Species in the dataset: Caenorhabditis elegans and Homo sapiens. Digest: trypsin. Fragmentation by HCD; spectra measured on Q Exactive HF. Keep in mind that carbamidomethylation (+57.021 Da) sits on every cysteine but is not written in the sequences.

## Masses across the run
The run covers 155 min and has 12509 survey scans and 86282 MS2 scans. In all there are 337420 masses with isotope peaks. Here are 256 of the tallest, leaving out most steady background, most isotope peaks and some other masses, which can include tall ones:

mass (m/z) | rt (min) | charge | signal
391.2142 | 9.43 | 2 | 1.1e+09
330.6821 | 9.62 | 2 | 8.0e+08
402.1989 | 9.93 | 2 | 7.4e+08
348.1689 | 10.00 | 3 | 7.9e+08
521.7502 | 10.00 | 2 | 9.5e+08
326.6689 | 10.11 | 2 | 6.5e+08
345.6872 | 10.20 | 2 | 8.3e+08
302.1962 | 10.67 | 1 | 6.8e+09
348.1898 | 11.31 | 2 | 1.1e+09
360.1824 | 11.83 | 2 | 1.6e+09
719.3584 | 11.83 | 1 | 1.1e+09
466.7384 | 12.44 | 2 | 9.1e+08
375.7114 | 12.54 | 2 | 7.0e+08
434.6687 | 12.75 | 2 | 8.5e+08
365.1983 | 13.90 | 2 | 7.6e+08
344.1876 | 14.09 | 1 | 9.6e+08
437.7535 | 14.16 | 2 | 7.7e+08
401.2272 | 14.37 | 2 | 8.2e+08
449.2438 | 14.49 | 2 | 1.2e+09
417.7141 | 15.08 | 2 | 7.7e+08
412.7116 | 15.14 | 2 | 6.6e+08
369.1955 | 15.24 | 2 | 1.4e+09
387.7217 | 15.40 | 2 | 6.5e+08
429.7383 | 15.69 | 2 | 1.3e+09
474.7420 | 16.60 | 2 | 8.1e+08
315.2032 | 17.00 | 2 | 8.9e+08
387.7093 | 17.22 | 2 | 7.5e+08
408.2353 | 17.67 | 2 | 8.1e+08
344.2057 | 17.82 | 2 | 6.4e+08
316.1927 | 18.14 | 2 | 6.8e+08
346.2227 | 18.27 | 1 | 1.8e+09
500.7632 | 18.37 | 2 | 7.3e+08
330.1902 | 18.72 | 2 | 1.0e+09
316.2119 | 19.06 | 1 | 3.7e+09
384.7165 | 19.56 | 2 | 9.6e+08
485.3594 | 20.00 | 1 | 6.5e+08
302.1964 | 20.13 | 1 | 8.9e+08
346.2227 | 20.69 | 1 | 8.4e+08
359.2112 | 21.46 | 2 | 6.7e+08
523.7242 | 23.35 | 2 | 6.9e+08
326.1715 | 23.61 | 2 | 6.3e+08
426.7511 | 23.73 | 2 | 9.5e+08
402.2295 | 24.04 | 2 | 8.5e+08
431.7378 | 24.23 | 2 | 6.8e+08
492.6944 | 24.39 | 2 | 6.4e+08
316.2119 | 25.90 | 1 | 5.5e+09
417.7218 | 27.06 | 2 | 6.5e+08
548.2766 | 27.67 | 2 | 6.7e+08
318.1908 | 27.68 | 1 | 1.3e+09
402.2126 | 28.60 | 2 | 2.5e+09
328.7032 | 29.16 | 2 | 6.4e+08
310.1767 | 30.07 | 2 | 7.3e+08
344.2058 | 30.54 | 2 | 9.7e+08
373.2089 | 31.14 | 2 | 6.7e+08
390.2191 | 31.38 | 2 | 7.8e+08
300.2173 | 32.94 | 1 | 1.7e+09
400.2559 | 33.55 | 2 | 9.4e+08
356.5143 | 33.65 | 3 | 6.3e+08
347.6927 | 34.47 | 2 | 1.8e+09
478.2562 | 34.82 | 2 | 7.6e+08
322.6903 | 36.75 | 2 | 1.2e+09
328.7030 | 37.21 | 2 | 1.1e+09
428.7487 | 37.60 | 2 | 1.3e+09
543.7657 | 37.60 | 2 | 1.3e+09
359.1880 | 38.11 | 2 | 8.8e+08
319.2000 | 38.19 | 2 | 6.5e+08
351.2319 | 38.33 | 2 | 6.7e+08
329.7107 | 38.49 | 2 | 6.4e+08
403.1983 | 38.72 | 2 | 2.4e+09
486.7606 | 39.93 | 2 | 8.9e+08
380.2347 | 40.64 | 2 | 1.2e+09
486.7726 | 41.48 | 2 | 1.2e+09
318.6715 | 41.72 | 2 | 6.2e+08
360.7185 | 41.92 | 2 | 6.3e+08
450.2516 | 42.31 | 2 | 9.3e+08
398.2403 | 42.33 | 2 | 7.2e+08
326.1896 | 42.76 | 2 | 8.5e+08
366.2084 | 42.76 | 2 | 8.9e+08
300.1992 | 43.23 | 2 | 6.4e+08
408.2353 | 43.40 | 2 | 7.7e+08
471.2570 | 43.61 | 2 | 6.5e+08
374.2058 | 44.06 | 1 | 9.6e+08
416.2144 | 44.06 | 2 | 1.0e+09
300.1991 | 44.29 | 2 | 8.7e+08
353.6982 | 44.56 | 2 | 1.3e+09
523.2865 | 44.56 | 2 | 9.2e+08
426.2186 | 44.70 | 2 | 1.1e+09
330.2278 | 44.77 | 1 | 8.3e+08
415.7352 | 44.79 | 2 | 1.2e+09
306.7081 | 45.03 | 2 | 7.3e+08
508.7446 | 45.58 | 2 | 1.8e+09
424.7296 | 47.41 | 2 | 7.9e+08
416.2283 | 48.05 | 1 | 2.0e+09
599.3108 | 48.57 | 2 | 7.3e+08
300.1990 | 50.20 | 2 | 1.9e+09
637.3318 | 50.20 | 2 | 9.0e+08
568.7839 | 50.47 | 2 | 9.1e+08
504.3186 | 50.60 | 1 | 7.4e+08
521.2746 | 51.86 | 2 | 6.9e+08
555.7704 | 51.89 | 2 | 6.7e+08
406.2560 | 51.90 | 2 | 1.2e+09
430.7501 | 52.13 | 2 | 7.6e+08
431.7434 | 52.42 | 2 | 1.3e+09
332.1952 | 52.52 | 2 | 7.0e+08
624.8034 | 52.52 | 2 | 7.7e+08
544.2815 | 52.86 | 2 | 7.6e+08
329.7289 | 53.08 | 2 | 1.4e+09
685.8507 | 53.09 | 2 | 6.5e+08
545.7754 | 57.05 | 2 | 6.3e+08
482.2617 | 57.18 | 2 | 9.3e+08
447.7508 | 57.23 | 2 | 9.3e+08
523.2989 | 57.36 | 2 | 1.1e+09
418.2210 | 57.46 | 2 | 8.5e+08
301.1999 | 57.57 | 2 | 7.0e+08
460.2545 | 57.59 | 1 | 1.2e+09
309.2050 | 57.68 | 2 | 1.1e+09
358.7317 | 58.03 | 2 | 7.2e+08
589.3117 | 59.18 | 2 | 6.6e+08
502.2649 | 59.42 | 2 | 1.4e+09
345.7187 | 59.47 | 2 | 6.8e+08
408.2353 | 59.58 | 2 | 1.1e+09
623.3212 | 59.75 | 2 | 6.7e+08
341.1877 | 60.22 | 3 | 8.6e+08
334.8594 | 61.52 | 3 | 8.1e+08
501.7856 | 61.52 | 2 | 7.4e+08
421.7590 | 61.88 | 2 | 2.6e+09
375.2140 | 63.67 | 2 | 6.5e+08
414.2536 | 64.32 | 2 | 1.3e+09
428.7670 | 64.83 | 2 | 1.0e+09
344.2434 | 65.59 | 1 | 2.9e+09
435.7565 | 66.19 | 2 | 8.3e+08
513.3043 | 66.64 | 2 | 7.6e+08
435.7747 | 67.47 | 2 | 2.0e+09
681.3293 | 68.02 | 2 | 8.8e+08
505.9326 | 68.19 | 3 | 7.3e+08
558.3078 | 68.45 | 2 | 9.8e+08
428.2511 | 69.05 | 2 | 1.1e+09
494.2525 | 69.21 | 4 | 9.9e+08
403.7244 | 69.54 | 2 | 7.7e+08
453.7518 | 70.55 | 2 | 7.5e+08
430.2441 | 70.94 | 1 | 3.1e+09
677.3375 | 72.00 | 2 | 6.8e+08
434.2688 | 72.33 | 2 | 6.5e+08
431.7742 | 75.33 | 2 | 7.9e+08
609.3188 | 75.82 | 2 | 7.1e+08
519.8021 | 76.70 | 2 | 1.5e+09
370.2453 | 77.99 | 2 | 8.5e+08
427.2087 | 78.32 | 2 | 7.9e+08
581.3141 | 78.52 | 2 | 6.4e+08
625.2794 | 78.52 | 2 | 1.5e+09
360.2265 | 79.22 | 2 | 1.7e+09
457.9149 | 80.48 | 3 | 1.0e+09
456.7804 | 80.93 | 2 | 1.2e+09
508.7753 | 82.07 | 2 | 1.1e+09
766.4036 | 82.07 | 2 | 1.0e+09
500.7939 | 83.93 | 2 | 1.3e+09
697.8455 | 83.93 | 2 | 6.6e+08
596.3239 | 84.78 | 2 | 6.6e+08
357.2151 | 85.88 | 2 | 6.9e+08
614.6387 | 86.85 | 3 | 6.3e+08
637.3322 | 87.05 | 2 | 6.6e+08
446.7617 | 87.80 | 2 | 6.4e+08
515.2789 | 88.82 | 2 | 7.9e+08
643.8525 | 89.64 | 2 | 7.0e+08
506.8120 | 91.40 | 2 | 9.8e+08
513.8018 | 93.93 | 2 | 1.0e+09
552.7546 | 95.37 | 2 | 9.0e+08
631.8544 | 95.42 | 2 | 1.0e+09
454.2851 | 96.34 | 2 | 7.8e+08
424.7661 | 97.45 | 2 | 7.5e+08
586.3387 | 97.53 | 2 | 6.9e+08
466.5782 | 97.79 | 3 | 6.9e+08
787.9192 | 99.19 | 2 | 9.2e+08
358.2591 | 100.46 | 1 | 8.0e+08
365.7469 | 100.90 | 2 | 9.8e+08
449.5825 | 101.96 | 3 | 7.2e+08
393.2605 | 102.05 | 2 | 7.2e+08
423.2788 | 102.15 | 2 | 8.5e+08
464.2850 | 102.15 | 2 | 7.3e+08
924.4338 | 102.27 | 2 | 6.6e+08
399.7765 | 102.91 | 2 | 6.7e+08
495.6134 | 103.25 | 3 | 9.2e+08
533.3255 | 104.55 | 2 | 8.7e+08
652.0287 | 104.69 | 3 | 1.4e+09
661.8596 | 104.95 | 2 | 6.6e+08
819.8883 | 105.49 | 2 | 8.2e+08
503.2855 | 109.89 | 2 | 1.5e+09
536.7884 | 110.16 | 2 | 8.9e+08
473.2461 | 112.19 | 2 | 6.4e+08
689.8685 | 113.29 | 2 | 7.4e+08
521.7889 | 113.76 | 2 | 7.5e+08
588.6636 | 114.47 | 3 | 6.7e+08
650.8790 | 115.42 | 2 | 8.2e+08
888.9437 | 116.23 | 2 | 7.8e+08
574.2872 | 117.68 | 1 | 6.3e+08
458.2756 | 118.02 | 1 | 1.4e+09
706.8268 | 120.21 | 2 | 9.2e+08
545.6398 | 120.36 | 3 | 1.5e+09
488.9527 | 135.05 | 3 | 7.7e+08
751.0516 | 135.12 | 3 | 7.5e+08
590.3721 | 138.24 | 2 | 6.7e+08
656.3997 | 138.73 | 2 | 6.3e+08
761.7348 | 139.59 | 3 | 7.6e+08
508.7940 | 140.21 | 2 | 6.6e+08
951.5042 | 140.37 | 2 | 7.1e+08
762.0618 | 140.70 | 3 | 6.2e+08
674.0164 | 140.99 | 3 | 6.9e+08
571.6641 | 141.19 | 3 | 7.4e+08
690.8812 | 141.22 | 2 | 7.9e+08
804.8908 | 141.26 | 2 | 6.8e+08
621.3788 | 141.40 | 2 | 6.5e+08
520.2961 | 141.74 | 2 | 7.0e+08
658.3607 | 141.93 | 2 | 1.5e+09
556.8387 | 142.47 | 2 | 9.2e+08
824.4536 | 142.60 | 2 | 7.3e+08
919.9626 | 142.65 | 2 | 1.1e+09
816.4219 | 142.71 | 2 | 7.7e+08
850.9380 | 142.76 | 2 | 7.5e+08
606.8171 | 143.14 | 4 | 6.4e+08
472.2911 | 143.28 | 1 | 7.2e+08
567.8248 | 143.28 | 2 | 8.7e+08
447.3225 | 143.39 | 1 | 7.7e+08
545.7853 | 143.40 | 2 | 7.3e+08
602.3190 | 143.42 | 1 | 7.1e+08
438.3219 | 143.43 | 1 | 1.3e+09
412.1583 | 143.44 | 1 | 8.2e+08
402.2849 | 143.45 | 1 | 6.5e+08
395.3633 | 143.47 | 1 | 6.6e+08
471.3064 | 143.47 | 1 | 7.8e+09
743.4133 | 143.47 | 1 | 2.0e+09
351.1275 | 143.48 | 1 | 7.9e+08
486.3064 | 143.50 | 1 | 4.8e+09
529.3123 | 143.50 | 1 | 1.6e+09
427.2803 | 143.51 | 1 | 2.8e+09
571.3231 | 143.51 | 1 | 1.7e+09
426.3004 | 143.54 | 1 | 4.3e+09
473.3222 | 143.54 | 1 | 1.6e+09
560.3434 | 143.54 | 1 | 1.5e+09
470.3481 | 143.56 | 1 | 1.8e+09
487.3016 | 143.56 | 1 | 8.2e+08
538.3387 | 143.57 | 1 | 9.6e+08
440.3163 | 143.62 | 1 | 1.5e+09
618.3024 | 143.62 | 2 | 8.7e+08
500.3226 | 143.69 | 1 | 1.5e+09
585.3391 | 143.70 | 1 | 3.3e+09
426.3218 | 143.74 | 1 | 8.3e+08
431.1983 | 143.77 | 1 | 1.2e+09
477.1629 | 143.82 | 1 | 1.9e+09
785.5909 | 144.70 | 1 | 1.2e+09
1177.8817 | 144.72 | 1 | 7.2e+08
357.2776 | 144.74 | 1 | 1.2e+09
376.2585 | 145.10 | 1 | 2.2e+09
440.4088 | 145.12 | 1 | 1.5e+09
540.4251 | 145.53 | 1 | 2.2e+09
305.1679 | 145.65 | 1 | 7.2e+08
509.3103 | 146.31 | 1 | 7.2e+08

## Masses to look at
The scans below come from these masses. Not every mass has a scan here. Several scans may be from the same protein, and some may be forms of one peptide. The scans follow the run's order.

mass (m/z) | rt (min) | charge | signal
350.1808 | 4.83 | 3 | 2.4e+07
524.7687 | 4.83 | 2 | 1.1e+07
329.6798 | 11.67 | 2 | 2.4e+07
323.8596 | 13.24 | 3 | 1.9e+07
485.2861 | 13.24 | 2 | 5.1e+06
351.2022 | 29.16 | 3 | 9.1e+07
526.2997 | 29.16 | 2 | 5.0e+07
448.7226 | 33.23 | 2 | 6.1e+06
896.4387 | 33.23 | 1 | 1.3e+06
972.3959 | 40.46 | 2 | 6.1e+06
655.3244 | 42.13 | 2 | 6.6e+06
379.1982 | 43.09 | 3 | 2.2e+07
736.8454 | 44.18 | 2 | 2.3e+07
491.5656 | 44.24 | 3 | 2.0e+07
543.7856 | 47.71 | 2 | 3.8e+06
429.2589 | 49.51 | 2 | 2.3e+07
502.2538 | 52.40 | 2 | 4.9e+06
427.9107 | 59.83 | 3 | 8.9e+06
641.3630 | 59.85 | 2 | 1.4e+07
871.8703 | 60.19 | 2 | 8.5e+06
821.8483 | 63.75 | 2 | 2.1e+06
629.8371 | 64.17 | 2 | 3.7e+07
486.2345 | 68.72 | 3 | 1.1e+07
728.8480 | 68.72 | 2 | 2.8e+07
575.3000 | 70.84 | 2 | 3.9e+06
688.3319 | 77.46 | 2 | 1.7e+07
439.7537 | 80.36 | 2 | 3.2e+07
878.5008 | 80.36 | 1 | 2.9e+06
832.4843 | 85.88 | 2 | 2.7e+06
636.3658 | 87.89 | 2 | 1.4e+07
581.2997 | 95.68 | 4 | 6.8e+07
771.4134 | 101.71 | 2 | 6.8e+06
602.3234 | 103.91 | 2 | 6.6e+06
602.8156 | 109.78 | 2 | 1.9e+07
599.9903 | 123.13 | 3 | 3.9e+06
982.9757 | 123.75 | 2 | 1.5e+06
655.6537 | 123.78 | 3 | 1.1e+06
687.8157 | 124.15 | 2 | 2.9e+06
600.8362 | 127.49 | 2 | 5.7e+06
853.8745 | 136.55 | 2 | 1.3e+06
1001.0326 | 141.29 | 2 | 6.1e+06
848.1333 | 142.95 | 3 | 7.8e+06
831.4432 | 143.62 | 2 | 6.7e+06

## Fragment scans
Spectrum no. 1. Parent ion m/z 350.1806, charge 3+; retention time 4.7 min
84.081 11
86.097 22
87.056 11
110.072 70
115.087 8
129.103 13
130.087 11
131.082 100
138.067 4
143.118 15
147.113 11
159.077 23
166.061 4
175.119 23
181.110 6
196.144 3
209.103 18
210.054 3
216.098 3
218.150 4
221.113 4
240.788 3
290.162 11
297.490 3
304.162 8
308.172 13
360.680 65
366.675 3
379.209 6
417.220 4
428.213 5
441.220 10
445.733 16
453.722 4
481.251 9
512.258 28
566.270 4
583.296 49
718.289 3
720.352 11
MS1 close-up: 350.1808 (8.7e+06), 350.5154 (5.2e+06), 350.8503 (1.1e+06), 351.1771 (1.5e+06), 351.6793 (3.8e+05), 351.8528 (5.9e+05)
Suggested sequence: SAGLHAAHER
Chance of being right: 99%
What each peak is:
L/I immonium 86.097
H immonium 110.072
a2 131.082
b2 159.077
y1 175.119
HA-CO internal 181.110
HA internal 209.103
b3 216.098
y3²⁺ 221.113
y8³⁺ 297.490
y2 304.162
GLH internal 308.172
y6²⁺ 360.680
AGLH internal 379.209
y7²⁺ 417.220
y3 441.220
y8²⁺ 445.733
y9²⁺ 481.251
y4 512.258
y5-NH3 566.270
y5 583.296
y6 720.352

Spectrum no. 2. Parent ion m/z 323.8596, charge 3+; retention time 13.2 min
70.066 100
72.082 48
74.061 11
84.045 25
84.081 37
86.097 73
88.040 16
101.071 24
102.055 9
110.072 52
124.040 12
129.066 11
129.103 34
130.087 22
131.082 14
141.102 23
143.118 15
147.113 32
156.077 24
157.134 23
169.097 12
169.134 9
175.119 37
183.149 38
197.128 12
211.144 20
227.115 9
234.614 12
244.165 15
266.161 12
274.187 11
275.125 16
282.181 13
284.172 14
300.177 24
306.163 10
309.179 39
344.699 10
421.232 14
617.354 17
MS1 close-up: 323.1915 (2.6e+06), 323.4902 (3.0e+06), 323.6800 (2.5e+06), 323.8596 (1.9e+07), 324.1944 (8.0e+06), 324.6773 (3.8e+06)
Suggested sequence: APLAPVHHK
Chance of being right: 99%
What each peak is:
P immonium 70.066
V immonium 72.082
y1²⁺ 74.061
K-NH3 immonium 84.081
L/I immonium 86.097
H immonium 110.072
y1-H2O 129.103
y1-NH3 130.087
a2 141.102
y1 147.113
b2 169.097
PV-CO internal 169.134
PL-CO internal 183.149
PV internal 197.128
PL internal 211.144
y2-H2O 266.161
HH internal 275.125
b3 282.181
y2 284.172
y5²⁺ 309.179
y6²⁺ 344.699
y3 421.232
y5 617.354

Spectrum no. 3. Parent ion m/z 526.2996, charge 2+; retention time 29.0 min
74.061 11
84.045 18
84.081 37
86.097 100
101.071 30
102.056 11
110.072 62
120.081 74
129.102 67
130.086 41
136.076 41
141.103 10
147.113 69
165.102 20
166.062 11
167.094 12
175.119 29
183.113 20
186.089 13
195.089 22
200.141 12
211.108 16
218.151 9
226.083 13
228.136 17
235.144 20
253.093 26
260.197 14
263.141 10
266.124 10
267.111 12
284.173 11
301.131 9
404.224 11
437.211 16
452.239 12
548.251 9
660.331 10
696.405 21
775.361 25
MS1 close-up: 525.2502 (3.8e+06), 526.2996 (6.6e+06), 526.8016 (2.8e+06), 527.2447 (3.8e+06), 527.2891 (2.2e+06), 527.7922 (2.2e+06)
Suggested sequence: LNQGIHEIK
Chance of being right: 95%
What each peak is:
E-H2O immonium 84.045
K-NH3 immonium 84.081
L/I immonium 86.097
Q immonium 101.071
E immonium 102.056
H immonium 110.072
y1-H2O 129.102
y1-NH3 130.086
y1 147.113
a2 200.141
b2-NH3 211.108
b2 228.136
y2 260.197
y7-NH3²⁺ 404.224
y6 696.405
b7-NH3 775.361

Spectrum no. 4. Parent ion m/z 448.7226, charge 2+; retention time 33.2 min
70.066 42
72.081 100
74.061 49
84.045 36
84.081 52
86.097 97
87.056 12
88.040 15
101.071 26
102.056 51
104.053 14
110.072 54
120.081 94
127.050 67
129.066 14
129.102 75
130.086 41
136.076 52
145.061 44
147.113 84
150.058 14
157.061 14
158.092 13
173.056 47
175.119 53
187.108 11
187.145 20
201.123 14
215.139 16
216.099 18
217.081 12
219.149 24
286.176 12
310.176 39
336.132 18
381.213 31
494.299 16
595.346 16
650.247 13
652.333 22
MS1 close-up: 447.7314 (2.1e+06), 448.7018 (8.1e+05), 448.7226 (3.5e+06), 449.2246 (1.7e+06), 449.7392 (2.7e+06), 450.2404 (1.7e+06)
Suggested sequence: GDETLAYK
Chance of being right: 99%
What each peak is:
T immonium 74.061
E-H2O immonium 84.045
K-NH3 immonium 84.081
L/I immonium 86.097
D immonium 88.040
E immonium 102.056
y1-H2O 129.102
y1-NH3 130.086
Y immonium 136.076
a2 145.061
y1 147.113
b2 173.056
TLA internal 286.176
y2 310.176
y3 381.213
y4 494.299
y5 595.346

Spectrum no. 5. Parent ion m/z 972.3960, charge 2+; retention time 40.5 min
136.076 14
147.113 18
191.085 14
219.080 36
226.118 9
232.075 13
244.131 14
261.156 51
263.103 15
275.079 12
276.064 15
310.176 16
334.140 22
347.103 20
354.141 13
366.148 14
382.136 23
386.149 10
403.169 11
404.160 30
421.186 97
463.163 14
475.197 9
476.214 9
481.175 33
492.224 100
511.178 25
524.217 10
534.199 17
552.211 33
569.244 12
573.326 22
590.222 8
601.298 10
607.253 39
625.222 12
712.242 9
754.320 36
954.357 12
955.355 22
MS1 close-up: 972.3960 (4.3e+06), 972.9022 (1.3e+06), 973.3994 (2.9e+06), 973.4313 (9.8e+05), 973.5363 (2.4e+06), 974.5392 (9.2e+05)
Suggested sequence: (ac)-SDHENTGENTSEYQYK
Chance of being right: 90%
What each peak is:
Y immonium 136.076
y1 147.113
y2 310.176
a3 354.141
b3 382.136
b4 511.178
y4 601.298
b5 625.222

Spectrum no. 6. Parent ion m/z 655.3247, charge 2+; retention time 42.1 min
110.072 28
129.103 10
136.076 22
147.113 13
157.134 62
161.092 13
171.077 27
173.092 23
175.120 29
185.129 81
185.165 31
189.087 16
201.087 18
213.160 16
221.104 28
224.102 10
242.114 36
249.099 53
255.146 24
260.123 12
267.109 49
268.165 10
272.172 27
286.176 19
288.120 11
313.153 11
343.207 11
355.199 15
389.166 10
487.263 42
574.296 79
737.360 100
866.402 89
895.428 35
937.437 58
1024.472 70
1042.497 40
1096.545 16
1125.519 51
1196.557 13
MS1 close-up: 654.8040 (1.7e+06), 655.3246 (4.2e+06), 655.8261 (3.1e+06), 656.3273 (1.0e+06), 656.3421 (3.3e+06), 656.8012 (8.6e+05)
Suggested sequence: LATSAEYSGSAPR
Chance of being right: 99%
What each peak is:
Y immonium 136.076
a2 157.134
TS-CO internal 161.092
TS-H2O internal 171.077
AT internal 173.092
y1 175.120
b2 185.129
TS internal 189.087
AE internal 201.087
ATS-H2O internal 242.114
y2-NH3 255.146
ATS internal 260.123
b3-H2O 268.165
y2 272.172
b3 286.176
SAE internal 288.120
GSAP internal 313.153
y3 343.207
b4-H2O 355.199
TSAE internal 389.166
y5 487.263
y6 574.296
y7 737.360
y8 866.402
y9 937.437
y10 1024.472
y11 1125.519
y12 1196.557

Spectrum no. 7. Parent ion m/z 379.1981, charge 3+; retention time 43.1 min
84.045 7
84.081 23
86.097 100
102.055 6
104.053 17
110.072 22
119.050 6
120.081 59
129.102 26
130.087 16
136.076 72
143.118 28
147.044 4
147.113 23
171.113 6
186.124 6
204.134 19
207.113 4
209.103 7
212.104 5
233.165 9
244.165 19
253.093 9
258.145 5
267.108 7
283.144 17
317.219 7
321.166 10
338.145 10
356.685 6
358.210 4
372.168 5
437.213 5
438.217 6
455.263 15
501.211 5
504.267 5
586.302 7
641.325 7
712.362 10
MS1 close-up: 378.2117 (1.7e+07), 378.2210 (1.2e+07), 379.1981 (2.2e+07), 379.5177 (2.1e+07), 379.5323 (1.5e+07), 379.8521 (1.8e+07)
Suggested sequence: IFYAHEVEK
Chance of being right: 99%
What each peak is:
E-H2O immonium 84.045
K-NH3 immonium 84.081
L/I immonium 86.097
E immonium 102.055
H immonium 110.072
F immonium 120.081
y1-H2O 129.102
y1-NH3 130.087
Y immonium 136.076
y1 147.113
AH internal 209.103
a2 233.165
y2-H2O 258.145
HE internal 267.108
y5²⁺ 321.166
AHE internal 338.145
y6²⁺ 356.685
YAH internal 372.168
AHEV internal 437.213
y7²⁺ 438.217
YAHE internal 501.211
y4 504.267
y5 641.325
y6 712.362

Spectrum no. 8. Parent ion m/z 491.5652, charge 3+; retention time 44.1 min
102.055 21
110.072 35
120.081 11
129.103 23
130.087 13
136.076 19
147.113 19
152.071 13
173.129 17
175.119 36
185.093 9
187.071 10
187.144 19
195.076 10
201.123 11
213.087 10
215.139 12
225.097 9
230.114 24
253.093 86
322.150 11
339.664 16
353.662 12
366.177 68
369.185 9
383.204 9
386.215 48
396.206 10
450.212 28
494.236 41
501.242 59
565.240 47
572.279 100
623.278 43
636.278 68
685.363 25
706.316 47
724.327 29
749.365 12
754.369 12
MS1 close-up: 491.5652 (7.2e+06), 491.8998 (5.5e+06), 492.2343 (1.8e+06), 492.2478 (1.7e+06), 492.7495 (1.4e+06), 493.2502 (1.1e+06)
Suggested sequence: DHIQETLADQM(ox)R
Chance of being right: 99%
What each peak is:
E immonium 102.055
H immonium 110.072
y1 175.119
AD internal 187.071
TL-CO internal 187.144
TL internal 215.139
a2 225.097
b2 253.093
y2 322.150
b6-H2O²⁺ 353.662
b3 366.177
y3-CH4SO 386.215
y3 450.212
b4 494.236
y4-CH4SO 501.242
y4 565.240
y5-CH4SO 572.279
b5 623.278
y5 636.278
y6-CH4SO 685.363
b6-H2O 706.316
b6 724.327
y6 749.365

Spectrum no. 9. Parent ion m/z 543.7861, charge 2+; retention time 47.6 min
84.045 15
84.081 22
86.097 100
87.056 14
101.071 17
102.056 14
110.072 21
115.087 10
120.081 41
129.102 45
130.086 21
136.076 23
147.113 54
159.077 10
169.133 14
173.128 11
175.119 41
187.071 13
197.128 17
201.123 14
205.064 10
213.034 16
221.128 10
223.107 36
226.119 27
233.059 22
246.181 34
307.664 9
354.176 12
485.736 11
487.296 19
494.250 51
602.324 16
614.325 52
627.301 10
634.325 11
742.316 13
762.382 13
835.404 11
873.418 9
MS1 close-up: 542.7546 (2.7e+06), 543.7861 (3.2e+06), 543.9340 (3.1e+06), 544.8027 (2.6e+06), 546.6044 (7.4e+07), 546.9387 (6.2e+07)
Suggested sequence: VPQQLCDVK
Chance of being right: 99%
What each peak is:
Q-NH3 immonium 84.045
K-NH3 immonium 84.081
L/I immonium 86.097
Q immonium 101.071
y1-H2O 129.102
y1-NH3 130.086
y1 147.113
a2 169.133
b2 197.128
y2 246.181
PQQ internal 354.176
y8-NH3²⁺ 485.736
y8²⁺ 494.250
y5 634.325
PQQLCD internal 742.316
y6 762.382
y7-NH3 873.418

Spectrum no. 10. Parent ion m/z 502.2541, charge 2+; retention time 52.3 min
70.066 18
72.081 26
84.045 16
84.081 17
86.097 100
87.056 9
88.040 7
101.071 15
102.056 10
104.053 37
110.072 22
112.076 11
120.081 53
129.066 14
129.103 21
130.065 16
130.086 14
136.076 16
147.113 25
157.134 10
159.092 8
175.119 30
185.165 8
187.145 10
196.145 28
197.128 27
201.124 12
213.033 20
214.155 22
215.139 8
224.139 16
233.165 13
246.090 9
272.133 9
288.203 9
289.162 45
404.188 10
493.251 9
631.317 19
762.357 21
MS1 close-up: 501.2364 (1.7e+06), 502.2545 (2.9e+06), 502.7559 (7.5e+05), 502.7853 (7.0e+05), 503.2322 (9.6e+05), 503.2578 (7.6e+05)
Suggested sequence: QLMNIDNR
Chance of being right: 99%
What each peak is:
Q-NH3 immonium 84.045
L/I immonium 86.097
N immonium 87.056
D immonium 88.040
a1 101.071
M immonium 104.053
y1 175.119
a2 214.155
b2-H2O 224.139
MN internal 246.090
y2-NH3 272.133
y2 289.162
y3 404.188
prec-H2O²⁺ 493.251
y5 631.317
y6 762.357

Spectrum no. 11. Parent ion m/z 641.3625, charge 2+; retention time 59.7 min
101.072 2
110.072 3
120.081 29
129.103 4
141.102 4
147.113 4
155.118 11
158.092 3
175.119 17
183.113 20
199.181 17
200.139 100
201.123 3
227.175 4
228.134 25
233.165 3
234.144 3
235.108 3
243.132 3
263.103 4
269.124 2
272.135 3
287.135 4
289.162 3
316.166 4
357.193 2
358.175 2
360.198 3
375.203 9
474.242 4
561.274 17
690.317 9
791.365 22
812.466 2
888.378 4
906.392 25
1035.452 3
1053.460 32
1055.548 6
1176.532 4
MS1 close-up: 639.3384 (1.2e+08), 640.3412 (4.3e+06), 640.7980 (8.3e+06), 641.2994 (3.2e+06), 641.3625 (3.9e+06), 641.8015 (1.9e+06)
Suggested sequence: IIDQTLNHLSK
Chance of being right: 90%
What each peak is:
Q immonium 101.072
H immonium 110.072
y1-H2O 129.103
y1 147.113
a2 199.181
b2 227.175
y2 234.144
y7 812.466
y9 1055.548
Further peaks fit a co-eluting peptide: NLFDTESNANR, 2+, precursor 640.80. Ions: y1 175.119, b2 228.134, y2 289.162, y3 360.198, b3 375.203, y4 474.242, y5 561.274, y6 690.317, y7 791.365, y8 906.392, y9 1053.460

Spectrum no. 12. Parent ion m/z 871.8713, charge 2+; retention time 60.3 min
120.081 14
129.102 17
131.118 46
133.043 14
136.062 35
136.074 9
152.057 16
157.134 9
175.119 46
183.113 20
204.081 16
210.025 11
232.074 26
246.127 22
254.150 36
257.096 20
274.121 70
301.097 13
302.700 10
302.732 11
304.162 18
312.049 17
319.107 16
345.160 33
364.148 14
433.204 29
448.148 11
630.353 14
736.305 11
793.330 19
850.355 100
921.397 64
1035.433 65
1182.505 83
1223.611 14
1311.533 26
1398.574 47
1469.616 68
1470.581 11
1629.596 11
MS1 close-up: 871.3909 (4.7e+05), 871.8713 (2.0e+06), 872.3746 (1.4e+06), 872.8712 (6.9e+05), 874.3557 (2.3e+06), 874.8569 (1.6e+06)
Suggested sequence: ICASEFNAGGSTDEER
Chance of being right: 99%
What each peak is:
F immonium 120.081
C(cam) immonium 133.043
y1 175.119
CA-CO internal 204.081
CA internal 232.074
a2 246.127
b2 274.121
CAS-H2O internal 301.097
y2 304.162
CAS internal 319.107
b3 345.160
SEF internal 364.148
y3 433.204
CASE internal 448.148
y6 736.305
y7 793.330
y8 850.355
y9 921.397
y10 1035.433
y11 1182.505
y12 1311.533
y13 1398.574
y14 1469.616

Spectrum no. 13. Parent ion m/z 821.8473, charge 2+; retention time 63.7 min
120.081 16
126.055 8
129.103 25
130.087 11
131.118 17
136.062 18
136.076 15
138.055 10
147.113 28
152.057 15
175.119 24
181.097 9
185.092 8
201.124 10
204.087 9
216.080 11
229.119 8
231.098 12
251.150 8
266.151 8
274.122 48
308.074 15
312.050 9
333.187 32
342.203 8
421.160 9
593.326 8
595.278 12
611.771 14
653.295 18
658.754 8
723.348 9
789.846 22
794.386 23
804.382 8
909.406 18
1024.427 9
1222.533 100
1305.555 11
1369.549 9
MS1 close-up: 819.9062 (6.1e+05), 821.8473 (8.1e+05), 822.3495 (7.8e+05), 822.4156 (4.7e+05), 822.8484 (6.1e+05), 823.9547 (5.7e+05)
Suggested sequence: ICM(ox)PTDDAQFDASR
Chance of being right: 99%
What each peak is:
F immonium 120.081
y1 175.119
b2 274.122
CM(ox) internal 308.074
y3 333.187
b3 421.160
y5 595.278
y11²⁺ 611.771
y6 723.348
prec-CH4SO²⁺ 789.846
y7 794.386
y8 909.406
y9 1024.427
y11 1222.533
y12 1369.549

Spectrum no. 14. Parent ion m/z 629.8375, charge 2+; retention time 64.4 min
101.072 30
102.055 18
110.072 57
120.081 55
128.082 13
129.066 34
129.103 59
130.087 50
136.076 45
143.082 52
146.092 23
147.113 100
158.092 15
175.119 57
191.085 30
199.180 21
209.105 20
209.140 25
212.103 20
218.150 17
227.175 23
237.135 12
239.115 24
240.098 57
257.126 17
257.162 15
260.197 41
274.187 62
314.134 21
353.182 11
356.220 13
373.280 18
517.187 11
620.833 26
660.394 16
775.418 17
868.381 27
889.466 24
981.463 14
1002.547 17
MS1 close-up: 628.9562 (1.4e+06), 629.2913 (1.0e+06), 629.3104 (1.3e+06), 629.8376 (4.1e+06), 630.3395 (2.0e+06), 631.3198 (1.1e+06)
Suggested sequence: QQLNDSAEIIK
Chance of being right: 99%
What each peak is:
a1 101.072
E immonium 102.055
y1-H2O 129.103
y1-NH3 130.087
y1 147.113
II-CO internal 199.180
II internal 227.175
b2-H2O 239.115
b2-NH3 240.098
b2 257.126
y2 260.197
b3-NH3 353.182
EII internal 356.220
y3 373.280
prec-H2O²⁺ 620.833
y6 660.394
y7 775.418
b8-H2O 868.381
y8 889.466
b9-H2O 981.463
y9 1002.547

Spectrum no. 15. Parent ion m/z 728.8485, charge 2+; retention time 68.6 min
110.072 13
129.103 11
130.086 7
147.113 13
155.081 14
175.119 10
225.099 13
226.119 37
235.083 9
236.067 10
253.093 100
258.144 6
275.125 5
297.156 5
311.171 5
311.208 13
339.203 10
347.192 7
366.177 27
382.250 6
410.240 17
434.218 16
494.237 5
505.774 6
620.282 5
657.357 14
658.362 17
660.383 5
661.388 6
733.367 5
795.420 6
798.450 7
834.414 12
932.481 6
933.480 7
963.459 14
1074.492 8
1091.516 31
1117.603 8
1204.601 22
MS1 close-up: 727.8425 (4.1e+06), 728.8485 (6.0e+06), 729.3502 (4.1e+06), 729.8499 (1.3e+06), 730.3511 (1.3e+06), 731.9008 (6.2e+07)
Relative to scan 8, the neutral mass is about 15.99 Da lighter. Recurring here: scan 8's b2, b3, b4 and y1. Shifted by that mass: scan 8's y3 to 434.218, y5 to 620.282, y6 to 733.367.
Suggested sequence: DHIQETLADQMR
Chance of being right: 99%
What each peak is:
H immonium 110.072
y1 175.119
a2 225.099
b2-H2O 235.083
b2 253.093
b3 366.177
y3 434.218
b4 494.237
y5 620.282
y6 733.367
y7 834.414
y8 963.459
y9-NH3 1074.492
y9 1091.516
y10 1204.601

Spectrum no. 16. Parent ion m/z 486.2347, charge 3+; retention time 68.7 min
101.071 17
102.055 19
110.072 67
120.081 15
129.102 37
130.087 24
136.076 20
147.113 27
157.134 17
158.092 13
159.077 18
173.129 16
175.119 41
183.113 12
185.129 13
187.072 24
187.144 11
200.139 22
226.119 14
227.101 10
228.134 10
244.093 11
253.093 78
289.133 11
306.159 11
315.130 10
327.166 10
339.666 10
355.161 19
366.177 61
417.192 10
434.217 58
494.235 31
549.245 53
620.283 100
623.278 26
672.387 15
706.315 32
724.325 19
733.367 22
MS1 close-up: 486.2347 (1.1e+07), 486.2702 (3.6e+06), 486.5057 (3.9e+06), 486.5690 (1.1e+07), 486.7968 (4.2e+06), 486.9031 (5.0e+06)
The same neutral mass as scan 15, at another charge and at about the same time. Recurring here: scan 15's b2, b3, b4, y1, y3, y5 and y6.
Suggested sequence: DHIQETLADQMR
Chance of being right: 99%
What each peak is:
Q immonium 101.071
E immonium 102.055
H immonium 110.072
LA-CO internal 157.134
y1-NH3 158.092
AD-CO internal 159.077
y1 175.119
LA internal 185.129
AD internal 187.072
DQ internal 244.093
b2 253.093
y2-NH3 289.133
y2 306.159
ADQ internal 315.130
b3 366.177
y3-NH3 417.192
y3 434.217
b4 494.235
y4 549.245
y5 620.283
b5 623.278
b6-H2O 706.315
b6 724.325
y6 733.367

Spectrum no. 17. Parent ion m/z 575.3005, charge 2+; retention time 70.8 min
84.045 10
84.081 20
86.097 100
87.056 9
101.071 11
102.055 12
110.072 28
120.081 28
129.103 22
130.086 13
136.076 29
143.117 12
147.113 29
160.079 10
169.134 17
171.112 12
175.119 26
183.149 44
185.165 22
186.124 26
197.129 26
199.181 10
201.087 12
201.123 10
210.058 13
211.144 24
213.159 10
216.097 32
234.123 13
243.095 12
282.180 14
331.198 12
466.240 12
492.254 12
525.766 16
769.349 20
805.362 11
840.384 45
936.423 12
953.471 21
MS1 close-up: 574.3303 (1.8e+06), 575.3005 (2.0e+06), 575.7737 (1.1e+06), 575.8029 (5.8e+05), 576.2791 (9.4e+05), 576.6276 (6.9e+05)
Suggested sequence: VPIASTDFSGR
Chance of being right: 99%
What each peak is:
L/I immonium 86.097
F immonium 120.081
a2 169.134
y1 175.119
b2 197.129
PIA internal 282.180
y4 466.240
y10²⁺ 525.766
y7 769.349
y8 840.384
y9 953.471

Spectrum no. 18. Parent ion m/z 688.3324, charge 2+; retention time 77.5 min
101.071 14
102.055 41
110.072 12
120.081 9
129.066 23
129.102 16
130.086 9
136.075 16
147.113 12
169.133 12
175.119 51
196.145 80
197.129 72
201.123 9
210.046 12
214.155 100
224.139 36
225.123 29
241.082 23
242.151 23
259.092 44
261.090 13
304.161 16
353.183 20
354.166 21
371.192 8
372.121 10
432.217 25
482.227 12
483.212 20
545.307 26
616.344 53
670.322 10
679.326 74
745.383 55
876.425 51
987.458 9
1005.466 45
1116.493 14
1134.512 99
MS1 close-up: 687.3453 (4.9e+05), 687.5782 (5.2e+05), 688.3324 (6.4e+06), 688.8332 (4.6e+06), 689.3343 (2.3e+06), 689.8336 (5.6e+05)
Suggested sequence: QIEEMEALQER
Chance of being right: 99%
What each peak is:
a1 101.071
E immonium 102.055
y1 175.119
a2 214.155
b2-H2O 224.139
b2-NH3 225.123
EE-H2O internal 241.082
b2 242.151
EE internal 259.092
EM internal 261.090
y2 304.161
b3-H2O 353.183
b3-NH3 354.166
b3 371.192
y3 432.217
b4-H2O 482.227
b4-NH3 483.212
y4 545.307
y5 616.344
prec-H2O²⁺ 679.326
y6 745.383
y7 876.425
y8-H2O 987.458
y8 1005.466
y9-H2O 1116.493
y9 1134.512

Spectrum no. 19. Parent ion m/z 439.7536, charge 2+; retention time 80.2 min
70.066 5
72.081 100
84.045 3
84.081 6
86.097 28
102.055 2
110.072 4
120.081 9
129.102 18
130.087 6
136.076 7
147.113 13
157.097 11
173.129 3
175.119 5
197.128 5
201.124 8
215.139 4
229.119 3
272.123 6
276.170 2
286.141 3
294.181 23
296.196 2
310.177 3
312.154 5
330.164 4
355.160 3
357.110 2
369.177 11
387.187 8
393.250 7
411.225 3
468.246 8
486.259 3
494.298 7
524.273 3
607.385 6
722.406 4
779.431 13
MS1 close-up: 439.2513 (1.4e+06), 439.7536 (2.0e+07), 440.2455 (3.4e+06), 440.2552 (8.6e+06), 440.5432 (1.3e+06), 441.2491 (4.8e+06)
Suggested sequence: VGDITVFK
Chance of being right: 99%
What each peak is:
V immonium 72.081
K-NH3 immonium 84.081
L/I immonium 86.097
F immonium 120.081
a2 129.102
y1-NH3 130.087
y1 147.113
b2 157.097
TV-CO internal 173.129
IT-H2O internal 197.128
TV internal 201.124
IT internal 215.139
DI internal 229.119
b3 272.123
y2-H2O 276.170
GDI internal 286.141
y2 294.181
DIT-H2O internal 312.154
DIT internal 330.164
GDIT internal 387.187
y3 393.250
b5-H2O 468.246
b5 486.259
y4 494.298
y5 607.385
y6 722.406
y7 779.431

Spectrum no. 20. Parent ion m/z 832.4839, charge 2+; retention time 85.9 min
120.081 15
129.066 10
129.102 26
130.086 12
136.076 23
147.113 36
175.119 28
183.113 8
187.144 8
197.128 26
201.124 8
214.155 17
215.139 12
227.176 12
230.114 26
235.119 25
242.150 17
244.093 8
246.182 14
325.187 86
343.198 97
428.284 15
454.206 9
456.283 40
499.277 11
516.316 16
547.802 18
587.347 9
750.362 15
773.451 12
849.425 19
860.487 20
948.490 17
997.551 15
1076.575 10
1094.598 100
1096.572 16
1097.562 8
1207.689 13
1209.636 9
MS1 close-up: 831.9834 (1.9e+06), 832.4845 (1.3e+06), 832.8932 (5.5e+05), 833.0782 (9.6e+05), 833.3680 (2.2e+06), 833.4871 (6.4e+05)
Suggested sequence: ITQILPHSGTVGNVVK at M+1
Chance of being right: 99%
What each peak is:
y1-H2O 129.102
y1-NH3 130.086
y1 147.113
TV-H2O internal 183.113
a2 187.144
b2-H2O 197.128
TV internal 201.124
QI-CO internal 214.155
b2 215.139
IL internal 227.176
TQ internal 230.114
PH internal 235.119
QI internal 242.150
y2 246.182
b3-H2O 325.187
b3 343.198
a4 428.284
b4 456.283
y10²⁺ 499.277
y5 516.316
y11²⁺ 547.802
y8 773.451
y9 860.487
y10 997.551
y11-H2O 1076.575
y11 1094.598
y12 1207.689

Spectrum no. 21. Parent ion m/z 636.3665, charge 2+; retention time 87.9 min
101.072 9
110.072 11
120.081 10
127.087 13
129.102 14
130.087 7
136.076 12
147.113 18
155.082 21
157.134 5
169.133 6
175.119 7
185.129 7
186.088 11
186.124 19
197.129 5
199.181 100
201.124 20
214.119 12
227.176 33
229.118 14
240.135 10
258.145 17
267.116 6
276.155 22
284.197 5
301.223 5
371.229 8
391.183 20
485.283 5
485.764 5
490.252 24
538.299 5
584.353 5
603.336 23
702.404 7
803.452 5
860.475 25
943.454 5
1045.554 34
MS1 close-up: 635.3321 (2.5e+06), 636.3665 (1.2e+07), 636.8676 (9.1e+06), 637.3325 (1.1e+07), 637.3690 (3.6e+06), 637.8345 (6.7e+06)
Suggested sequence: LLGQGTVIVDEK
Chance of being right: 99%
What each peak is:
Q immonium 101.072
y1-H2O 129.102
y1-NH3 130.087
y1 147.113
GQ internal 186.088
a2 199.181
TV internal 201.124
b2 227.176
y2-H2O 258.145
y2 276.155
b3 284.197
GTVI internal 371.229
y3 391.183
y9-H2O²⁺ 485.764
y4 490.252
y5 603.336
y6 702.404
y7 803.452
y8 860.475
y10 1045.554

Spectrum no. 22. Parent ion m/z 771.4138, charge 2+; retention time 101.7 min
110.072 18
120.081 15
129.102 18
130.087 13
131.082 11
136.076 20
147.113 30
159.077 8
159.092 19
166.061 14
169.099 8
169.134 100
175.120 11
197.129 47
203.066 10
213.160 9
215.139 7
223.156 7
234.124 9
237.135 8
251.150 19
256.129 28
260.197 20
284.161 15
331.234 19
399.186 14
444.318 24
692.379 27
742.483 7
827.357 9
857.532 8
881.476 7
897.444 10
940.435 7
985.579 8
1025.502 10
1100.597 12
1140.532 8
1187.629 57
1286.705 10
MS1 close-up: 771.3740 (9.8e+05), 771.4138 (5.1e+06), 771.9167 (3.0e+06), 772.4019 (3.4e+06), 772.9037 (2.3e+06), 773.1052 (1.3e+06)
Suggested sequence: SAPVSDQDNAILALK
Chance of being right: 99%
What each peak is:
y1-H2O 129.102
y1-NH3 130.087
a2 131.082
y1 147.113
b2 159.077
b3 256.129
y2 260.197
PVS internal 284.161
y3 331.234
PVSD internal 399.186
y4 444.318
y13²⁺ 692.379
y7 742.483
y10 1100.597
y11 1187.629
y12 1286.705

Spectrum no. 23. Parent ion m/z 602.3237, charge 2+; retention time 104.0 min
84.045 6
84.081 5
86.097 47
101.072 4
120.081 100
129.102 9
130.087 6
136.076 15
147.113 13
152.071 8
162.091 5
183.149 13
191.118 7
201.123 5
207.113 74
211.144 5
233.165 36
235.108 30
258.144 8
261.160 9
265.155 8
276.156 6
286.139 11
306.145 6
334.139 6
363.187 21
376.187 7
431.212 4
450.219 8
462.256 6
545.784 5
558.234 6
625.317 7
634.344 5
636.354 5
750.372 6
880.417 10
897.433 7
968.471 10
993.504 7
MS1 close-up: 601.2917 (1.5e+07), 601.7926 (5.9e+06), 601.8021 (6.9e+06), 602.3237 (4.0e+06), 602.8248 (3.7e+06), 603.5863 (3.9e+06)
Suggested sequence: IPLDEYLANR
Chance of being right: 90%
What each peak is:
E-H2O immonium 84.045
L/I immonium 86.097
Y immonium 136.076
a2 183.149
b2 211.144
y9²⁺ 545.784
y5 636.354
y7 880.417
y8 993.504

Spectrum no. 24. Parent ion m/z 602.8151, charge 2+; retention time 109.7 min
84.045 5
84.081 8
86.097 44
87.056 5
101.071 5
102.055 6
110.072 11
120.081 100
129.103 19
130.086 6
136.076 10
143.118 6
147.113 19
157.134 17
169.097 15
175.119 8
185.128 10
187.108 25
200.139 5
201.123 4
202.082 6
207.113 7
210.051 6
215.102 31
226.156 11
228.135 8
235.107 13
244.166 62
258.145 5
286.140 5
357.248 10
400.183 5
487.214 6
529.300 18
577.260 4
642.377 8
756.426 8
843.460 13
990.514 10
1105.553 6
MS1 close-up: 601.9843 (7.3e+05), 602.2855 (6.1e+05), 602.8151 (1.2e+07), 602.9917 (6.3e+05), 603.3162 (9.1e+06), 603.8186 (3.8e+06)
Suggested sequence: VDFSNIGDIPK
Chance of being right: 99%
What each peak is:
K-NH3 immonium 84.081
L/I immonium 86.097
N immonium 87.056
F immonium 120.081
y1-H2O 129.103
y1-NH3 130.086
y1 147.113
a2 187.108
NI-CO internal 200.139
SN internal 202.082
FS-CO internal 207.113
b2 215.102
y2-H2O 226.156
NI internal 228.135
FS internal 235.107
y2 244.166
IGD internal 286.140
y3 357.248
NIGD internal 400.183
y5 529.300
y6 642.377
y7 756.426
y8 843.460
y9 990.514
y10 1105.553

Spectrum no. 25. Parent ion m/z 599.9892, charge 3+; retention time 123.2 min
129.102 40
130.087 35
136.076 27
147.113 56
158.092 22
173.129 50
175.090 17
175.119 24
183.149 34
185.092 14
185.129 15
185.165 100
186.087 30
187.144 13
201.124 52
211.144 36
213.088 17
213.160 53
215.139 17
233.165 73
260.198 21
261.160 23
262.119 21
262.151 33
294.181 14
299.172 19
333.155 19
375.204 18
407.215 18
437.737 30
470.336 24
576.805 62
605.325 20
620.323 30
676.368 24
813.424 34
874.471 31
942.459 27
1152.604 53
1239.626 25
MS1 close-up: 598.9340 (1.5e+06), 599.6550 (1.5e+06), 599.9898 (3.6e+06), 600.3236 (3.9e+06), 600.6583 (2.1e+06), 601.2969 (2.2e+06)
Suggested sequence: IFNALSPIEHATIESR
Chance of being right: 99%
What each peak is:
y1-NH3 158.092
y1 175.119
a2 233.165
b2 261.160
y2 262.151
NAL internal 299.172
FNA internal 333.155
b3 375.204
y7²⁺ 407.215
y10²⁺ 576.805
y5 605.325
y11²⁺ 620.323
y6 676.368
y7 813.424
y8 942.459
y10 1152.604
y11 1239.626

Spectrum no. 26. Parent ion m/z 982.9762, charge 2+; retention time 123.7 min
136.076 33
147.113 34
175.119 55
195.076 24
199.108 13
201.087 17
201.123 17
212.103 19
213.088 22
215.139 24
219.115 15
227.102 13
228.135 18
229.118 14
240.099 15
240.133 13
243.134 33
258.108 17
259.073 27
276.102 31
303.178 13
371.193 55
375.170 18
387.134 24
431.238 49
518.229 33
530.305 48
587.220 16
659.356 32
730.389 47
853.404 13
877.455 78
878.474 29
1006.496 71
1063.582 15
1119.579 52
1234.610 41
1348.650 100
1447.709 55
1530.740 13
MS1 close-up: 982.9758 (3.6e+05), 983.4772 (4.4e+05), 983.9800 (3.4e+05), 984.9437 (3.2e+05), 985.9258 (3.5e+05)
Suggested sequence: IEQM(ox)VNDLEFAEVQQR
Chance of being right: 99%
What each peak is:
y1 175.119
AE internal 201.087
DL-CO internal 201.123
a2 215.139
VQ internal 228.135
DL internal 229.118
EQ-H2O internal 240.099
b2 243.134
EQ internal 258.108
QM(ox) internal 276.102
y2 303.178
b3 371.193
QM(ox)V internal 375.170
y3 431.238
b4 518.229
y4 530.305
y6 730.389
y14-NH3²⁺ 853.404
y7 877.455
y8 1006.496
y9 1119.579
y10 1234.610
y11 1348.650
y12 1447.709

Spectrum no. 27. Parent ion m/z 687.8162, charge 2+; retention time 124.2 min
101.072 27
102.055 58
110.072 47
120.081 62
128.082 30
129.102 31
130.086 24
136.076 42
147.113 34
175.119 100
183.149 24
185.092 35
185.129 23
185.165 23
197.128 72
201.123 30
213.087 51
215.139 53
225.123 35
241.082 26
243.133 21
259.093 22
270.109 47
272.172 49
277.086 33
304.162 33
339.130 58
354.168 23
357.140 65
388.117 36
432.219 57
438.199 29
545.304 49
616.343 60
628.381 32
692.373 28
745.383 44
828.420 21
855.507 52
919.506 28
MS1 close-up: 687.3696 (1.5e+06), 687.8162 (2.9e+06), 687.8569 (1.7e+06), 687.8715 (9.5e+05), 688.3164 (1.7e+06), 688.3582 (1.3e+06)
Against scan 18, the neutral mass is about 1.03 Da lighter. Shared peaks include scan 18's y1, y2, y3, y4, y5 and y6.
Suggested sequence: (pyro)-QIEEM(ox)EALQER
Chance of being right: 99%
What each peak is:
Q immonium 101.072
E immonium 102.055
y1 175.119
a2 197.128
b2 225.123
y2 304.162
b3 354.168
y3 432.219
y7-NH3²⁺ 438.199
y4 545.304
y5 616.343
y6 745.383
y7-CH4SO 828.420

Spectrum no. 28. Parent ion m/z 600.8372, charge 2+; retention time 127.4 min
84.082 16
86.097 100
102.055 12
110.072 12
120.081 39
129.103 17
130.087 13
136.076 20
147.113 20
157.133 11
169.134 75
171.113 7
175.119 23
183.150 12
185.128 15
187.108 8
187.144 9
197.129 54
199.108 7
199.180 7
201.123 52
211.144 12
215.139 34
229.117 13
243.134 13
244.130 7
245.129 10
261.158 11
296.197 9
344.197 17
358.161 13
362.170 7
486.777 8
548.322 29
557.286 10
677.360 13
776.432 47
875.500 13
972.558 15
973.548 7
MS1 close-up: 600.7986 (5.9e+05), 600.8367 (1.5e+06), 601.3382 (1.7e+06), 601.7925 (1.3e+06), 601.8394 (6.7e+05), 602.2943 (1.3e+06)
Suggested sequence: DIPVVEPYLR
Chance of being right: 99%
What each peak is:
L/I immonium 86.097
E immonium 102.055
Y immonium 136.076
PV-CO internal 169.134
y1 175.119
IP-CO internal 183.150
PV internal 197.129
a2 201.123
IP internal 211.144
b2 229.117
PVV internal 296.197
y8²⁺ 486.777
y4 548.322
y5 677.360
y6 776.432
y7 875.500
y8 972.558

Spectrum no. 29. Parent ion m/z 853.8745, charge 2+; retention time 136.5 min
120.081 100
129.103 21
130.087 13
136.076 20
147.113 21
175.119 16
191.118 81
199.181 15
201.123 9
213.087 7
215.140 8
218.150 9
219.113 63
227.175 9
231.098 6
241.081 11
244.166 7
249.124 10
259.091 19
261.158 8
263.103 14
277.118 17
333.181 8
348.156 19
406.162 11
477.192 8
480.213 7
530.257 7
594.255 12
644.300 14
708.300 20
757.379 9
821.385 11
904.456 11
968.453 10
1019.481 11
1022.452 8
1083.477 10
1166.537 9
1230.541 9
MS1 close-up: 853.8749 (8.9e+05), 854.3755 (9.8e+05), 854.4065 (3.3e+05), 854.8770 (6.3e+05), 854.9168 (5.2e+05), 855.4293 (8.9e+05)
Suggested sequence: AFEEFDFLNNM(ox)DAK
Chance of being right: 99%
What each peak is:
F immonium 120.081
y1-H2O 129.103
y1-NH3 130.087
y1 147.113
a2 191.118
y2-NH3 201.123
y2 218.150
b2 219.113
EE-CO internal 231.098
EE-H2O internal 241.081
FE-CO internal 249.124
EE internal 259.091
FL internal 261.158
FD internal 263.103
FE internal 277.118
y3 333.181
b3 348.156
FEE internal 406.162
y4 480.213
y5-CH4SO 530.257
y5 594.255
y6-CH4SO 644.300
y6 708.300
y7-CH4SO 757.379
y7 821.385
y8-CH4SO 904.456
y8 968.453
y9-CH4SO 1019.481
y9 1083.477
y10 1230.541

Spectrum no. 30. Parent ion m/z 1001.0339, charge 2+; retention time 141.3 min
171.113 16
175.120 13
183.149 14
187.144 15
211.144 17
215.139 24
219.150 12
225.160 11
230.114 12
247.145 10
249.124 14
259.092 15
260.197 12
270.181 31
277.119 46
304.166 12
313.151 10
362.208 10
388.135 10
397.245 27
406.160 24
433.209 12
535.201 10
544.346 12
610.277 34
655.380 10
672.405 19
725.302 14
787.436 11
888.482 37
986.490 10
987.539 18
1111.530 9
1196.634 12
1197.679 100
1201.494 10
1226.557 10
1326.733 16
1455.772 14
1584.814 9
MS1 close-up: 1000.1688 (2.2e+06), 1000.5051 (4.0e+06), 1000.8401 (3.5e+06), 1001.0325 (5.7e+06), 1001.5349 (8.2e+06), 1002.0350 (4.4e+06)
Suggested sequence: IGVFEEEPLVTDQNGILK
Chance of being right: 99%
What each peak is:
b2 171.113
PL-CO internal 183.149
PL internal 211.144
VF-CO internal 219.150
VF internal 247.145
FE-CO internal 249.124
EE internal 259.092
y2 260.197
b3 270.181
FE internal 277.119
GVF internal 304.166
EEE internal 388.135
FEE internal 406.160
GVFE internal 433.209
FEEE internal 535.201
y5 544.346
y6-NH3 655.380
y6 672.405
y7 787.436
y8 888.482
y11 1197.679
y12 1326.733
y13 1455.772
y14 1584.814

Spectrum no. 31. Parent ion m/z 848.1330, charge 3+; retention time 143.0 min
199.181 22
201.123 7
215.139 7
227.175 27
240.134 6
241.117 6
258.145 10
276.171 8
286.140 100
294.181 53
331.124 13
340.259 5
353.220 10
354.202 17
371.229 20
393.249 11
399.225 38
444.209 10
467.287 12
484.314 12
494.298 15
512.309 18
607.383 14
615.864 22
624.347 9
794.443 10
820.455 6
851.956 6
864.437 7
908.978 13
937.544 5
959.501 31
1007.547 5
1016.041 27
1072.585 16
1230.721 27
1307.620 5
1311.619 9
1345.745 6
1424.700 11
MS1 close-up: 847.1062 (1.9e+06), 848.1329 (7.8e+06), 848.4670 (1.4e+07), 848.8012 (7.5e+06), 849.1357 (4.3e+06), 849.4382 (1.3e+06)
Compared with scan 19, this peptide measures about 1663.88 Da heavier. Shared peaks include that scan's y2, y3, y4 and y5.
Suggested sequence: GDLLLLTNDLEDPVRVGDITVFK
Chance of being right: 99%
What each peak is:
LL-CO internal 199.181
TV internal 201.123
LT internal 215.139
LL internal 227.175
a3 258.145
y2-H2O 276.171
b3 286.140
y2 294.181
TND internal 331.124
LLL internal 340.259
a4 371.229
y3 393.249
b4 399.225
LTND internal 444.209
a5 484.314
y4 494.298
b5 512.309
y5 607.383
y11²⁺ 615.864
PVRVGD internal 624.347
y14²⁺ 794.443
y15²⁺ 851.956
y16²⁺ 908.978
y17²⁺ 959.501
y18²⁺ 1016.041
y19²⁺ 1072.585
y11 1230.721
y12 1345.745

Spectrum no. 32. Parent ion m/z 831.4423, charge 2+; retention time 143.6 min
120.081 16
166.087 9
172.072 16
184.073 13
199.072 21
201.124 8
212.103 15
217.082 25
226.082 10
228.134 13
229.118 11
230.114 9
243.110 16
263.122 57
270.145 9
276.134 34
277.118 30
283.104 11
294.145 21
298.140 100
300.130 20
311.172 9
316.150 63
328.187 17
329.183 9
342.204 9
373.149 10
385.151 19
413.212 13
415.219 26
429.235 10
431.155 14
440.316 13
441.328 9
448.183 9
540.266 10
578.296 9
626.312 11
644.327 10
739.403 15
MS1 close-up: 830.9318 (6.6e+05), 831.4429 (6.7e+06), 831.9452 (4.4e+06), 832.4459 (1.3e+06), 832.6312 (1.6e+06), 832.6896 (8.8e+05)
Suggested sequence: DTVVQTLVDLLGNQF
Chance of being right: 99%
What each peak is:
F immonium 120.081
y1 166.087
GN internal 172.072
b2-H2O 199.072
TV internal 201.124
QT-H2O internal 212.103
b2 217.082
VQ internal 228.134
DL internal 229.118
QT internal 230.114
NQ internal 243.110
y2-H2O 276.134
y2-NH3 277.118
y2 294.145
b3-H2O 298.140
GNQ internal 300.130
VQT-H2O internal 311.172
b3 316.150
LVD internal 328.187
VQT internal 329.183
DLL internal 342.204
LGNQ internal 413.212
b4 415.219
TLVD internal 429.235
y4-NH3 448.183
y5 578.296
b6-H2O 626.312
b6 644.327
b7-H2O 739.403

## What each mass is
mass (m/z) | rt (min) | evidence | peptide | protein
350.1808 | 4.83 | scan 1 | SAGLHAAHER | ddn-1
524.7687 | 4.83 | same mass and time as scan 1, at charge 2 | SAGLHAAHER | ddn-1
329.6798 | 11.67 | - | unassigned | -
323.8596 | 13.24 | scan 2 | APLAPVHHK | cab-1
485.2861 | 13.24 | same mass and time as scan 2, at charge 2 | APLAPVHHK | cab-1
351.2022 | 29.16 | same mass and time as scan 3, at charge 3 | LNQGIHEIK | ddn-1
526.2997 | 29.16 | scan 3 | LNQGIHEIK | ddn-1
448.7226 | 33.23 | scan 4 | GDETLAYK | cab-1
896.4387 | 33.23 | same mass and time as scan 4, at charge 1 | GDETLAYK | cab-1
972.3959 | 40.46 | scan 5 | (ac)-SDHENTGENTSEYQYK | rhi-1
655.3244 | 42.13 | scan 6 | LATSAEYSGSAPR | cab-1
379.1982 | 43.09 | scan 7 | IFYAHEVEK | argn-1
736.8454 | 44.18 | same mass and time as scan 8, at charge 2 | DHIQETLADQM(ox)R | ddn-1
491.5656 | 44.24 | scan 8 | DHIQETLADQM(ox)R | ddn-1
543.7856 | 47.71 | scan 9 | VPQQLCDVK | let-711
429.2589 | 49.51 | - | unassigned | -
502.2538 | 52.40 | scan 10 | QLMNIDNR | ddn-1
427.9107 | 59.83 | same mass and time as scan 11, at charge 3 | IIDQTLNHLSK | vps-20
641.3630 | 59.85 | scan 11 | IIDQTLNHLSK | vps-20
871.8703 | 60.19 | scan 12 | ICASEFNAGGSTDEER | ddn-1
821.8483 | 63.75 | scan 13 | ICM(ox)PTDDAQFDASR | lin-53
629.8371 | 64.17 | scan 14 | QQLNDSAEIIK | ddn-1
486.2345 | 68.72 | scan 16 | DHIQETLADQMR | ddn-1
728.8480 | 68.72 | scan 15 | DHIQETLADQMR | ddn-1
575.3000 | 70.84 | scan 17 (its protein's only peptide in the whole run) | VPIASTDFSGR | gba-1 (rests on one peptide)
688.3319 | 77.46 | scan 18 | QIEEMEALQER | ddn-1
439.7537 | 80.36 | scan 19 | VGDITVFK | sec-11
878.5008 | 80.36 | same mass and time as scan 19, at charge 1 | VGDITVFK | sec-11
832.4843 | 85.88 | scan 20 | ITQILPHSGTVGNVVK at M+1 | arx-3
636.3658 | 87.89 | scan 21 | LLGQGTVIVDEK | rhi-1
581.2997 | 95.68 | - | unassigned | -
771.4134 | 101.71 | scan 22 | SAPVSDQDNAILALK | vps-20
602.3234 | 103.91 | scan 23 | IPLDEYLANR | let-711
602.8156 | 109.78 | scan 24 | VDFSNIGDIPK | T19C3.5
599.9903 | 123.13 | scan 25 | IFNALSPIEHATIESR | apa-2
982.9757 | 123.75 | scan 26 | IEQM(ox)VNDLEFAEVQQR | vps-20
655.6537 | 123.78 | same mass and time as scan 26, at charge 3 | IEQM(ox)VNDLEFAEVQQR | vps-20
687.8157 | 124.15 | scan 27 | (pyro)-QIEEM(ox)EALQER | ddn-1
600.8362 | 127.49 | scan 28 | DIPVVEPYLR | T19C3.5
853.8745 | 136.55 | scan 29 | AFEEFDFLNNM(ox)DAK | cash-1
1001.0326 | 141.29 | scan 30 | IGVFEEEPLVTDQNGILK | ddn-1
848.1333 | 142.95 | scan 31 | GDLLLLTNDLEDPVRVGDITVFK | sec-11
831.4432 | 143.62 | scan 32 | DTVVQTLVDLLGNQF | apa-2

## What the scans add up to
- Scans 1, 3, 8, 10, 12, 14, 15, 16, 18, 27 and 30: 8 peptides of Protein containing ALS2cr12 (ALS2CR12) signature (ddn-1, Q95Q93). These scans cover residues 31-40, 67-77, 120-130, 161-169, 245-252, 276-291, 317-334 and 359-370 of its 402 residues.
- Scans 2, 4 and 6: 3 peptides of Protein cab-1 (cab-1, Q93249). These scans cover residues 173-181, 282-294 and 356-363 of its 425 residues.
- Scans 5 and 21: 2 peptides of Probable rho GDP-dissociation inhibitor (rhi-1, Q20496). These scans cover residues 2-17 and 44-55 of its 191 residues.
- Scans 9 and 23: 2 peptides of CCR4-NOT transcription complex subunit let-711 (let-711, Q20937). These scans cover residues 1498-1506 and 2424-2433 of its 2641 residues.
- Scans 11, 22 and 26: 3 peptides of Charged multivesicular body protein 6 (vps-20, Q9BL60). These scans cover residues 14-28 and 77-103 of its 208 residues.
- Scans 19 and 31: 2 peptides of Signal peptidase complex catalytic subunit SEC11 (sec-11, Q9N3D0). These scans cover residues 67-89 of its 183 residues.
- Scans 24 and 28: 2 peptides of Uncharacterized protein T19C3.5 (T19C3.5, Q10011). These scans cover residues 311-320 and 422-432 of its 490 residues.
- Scans 25 and 32: 2 peptides of AP-2 complex subunit alpha (apa-2, Q22601). These scans cover residues 840-855 and 911-925 of its 925 residues.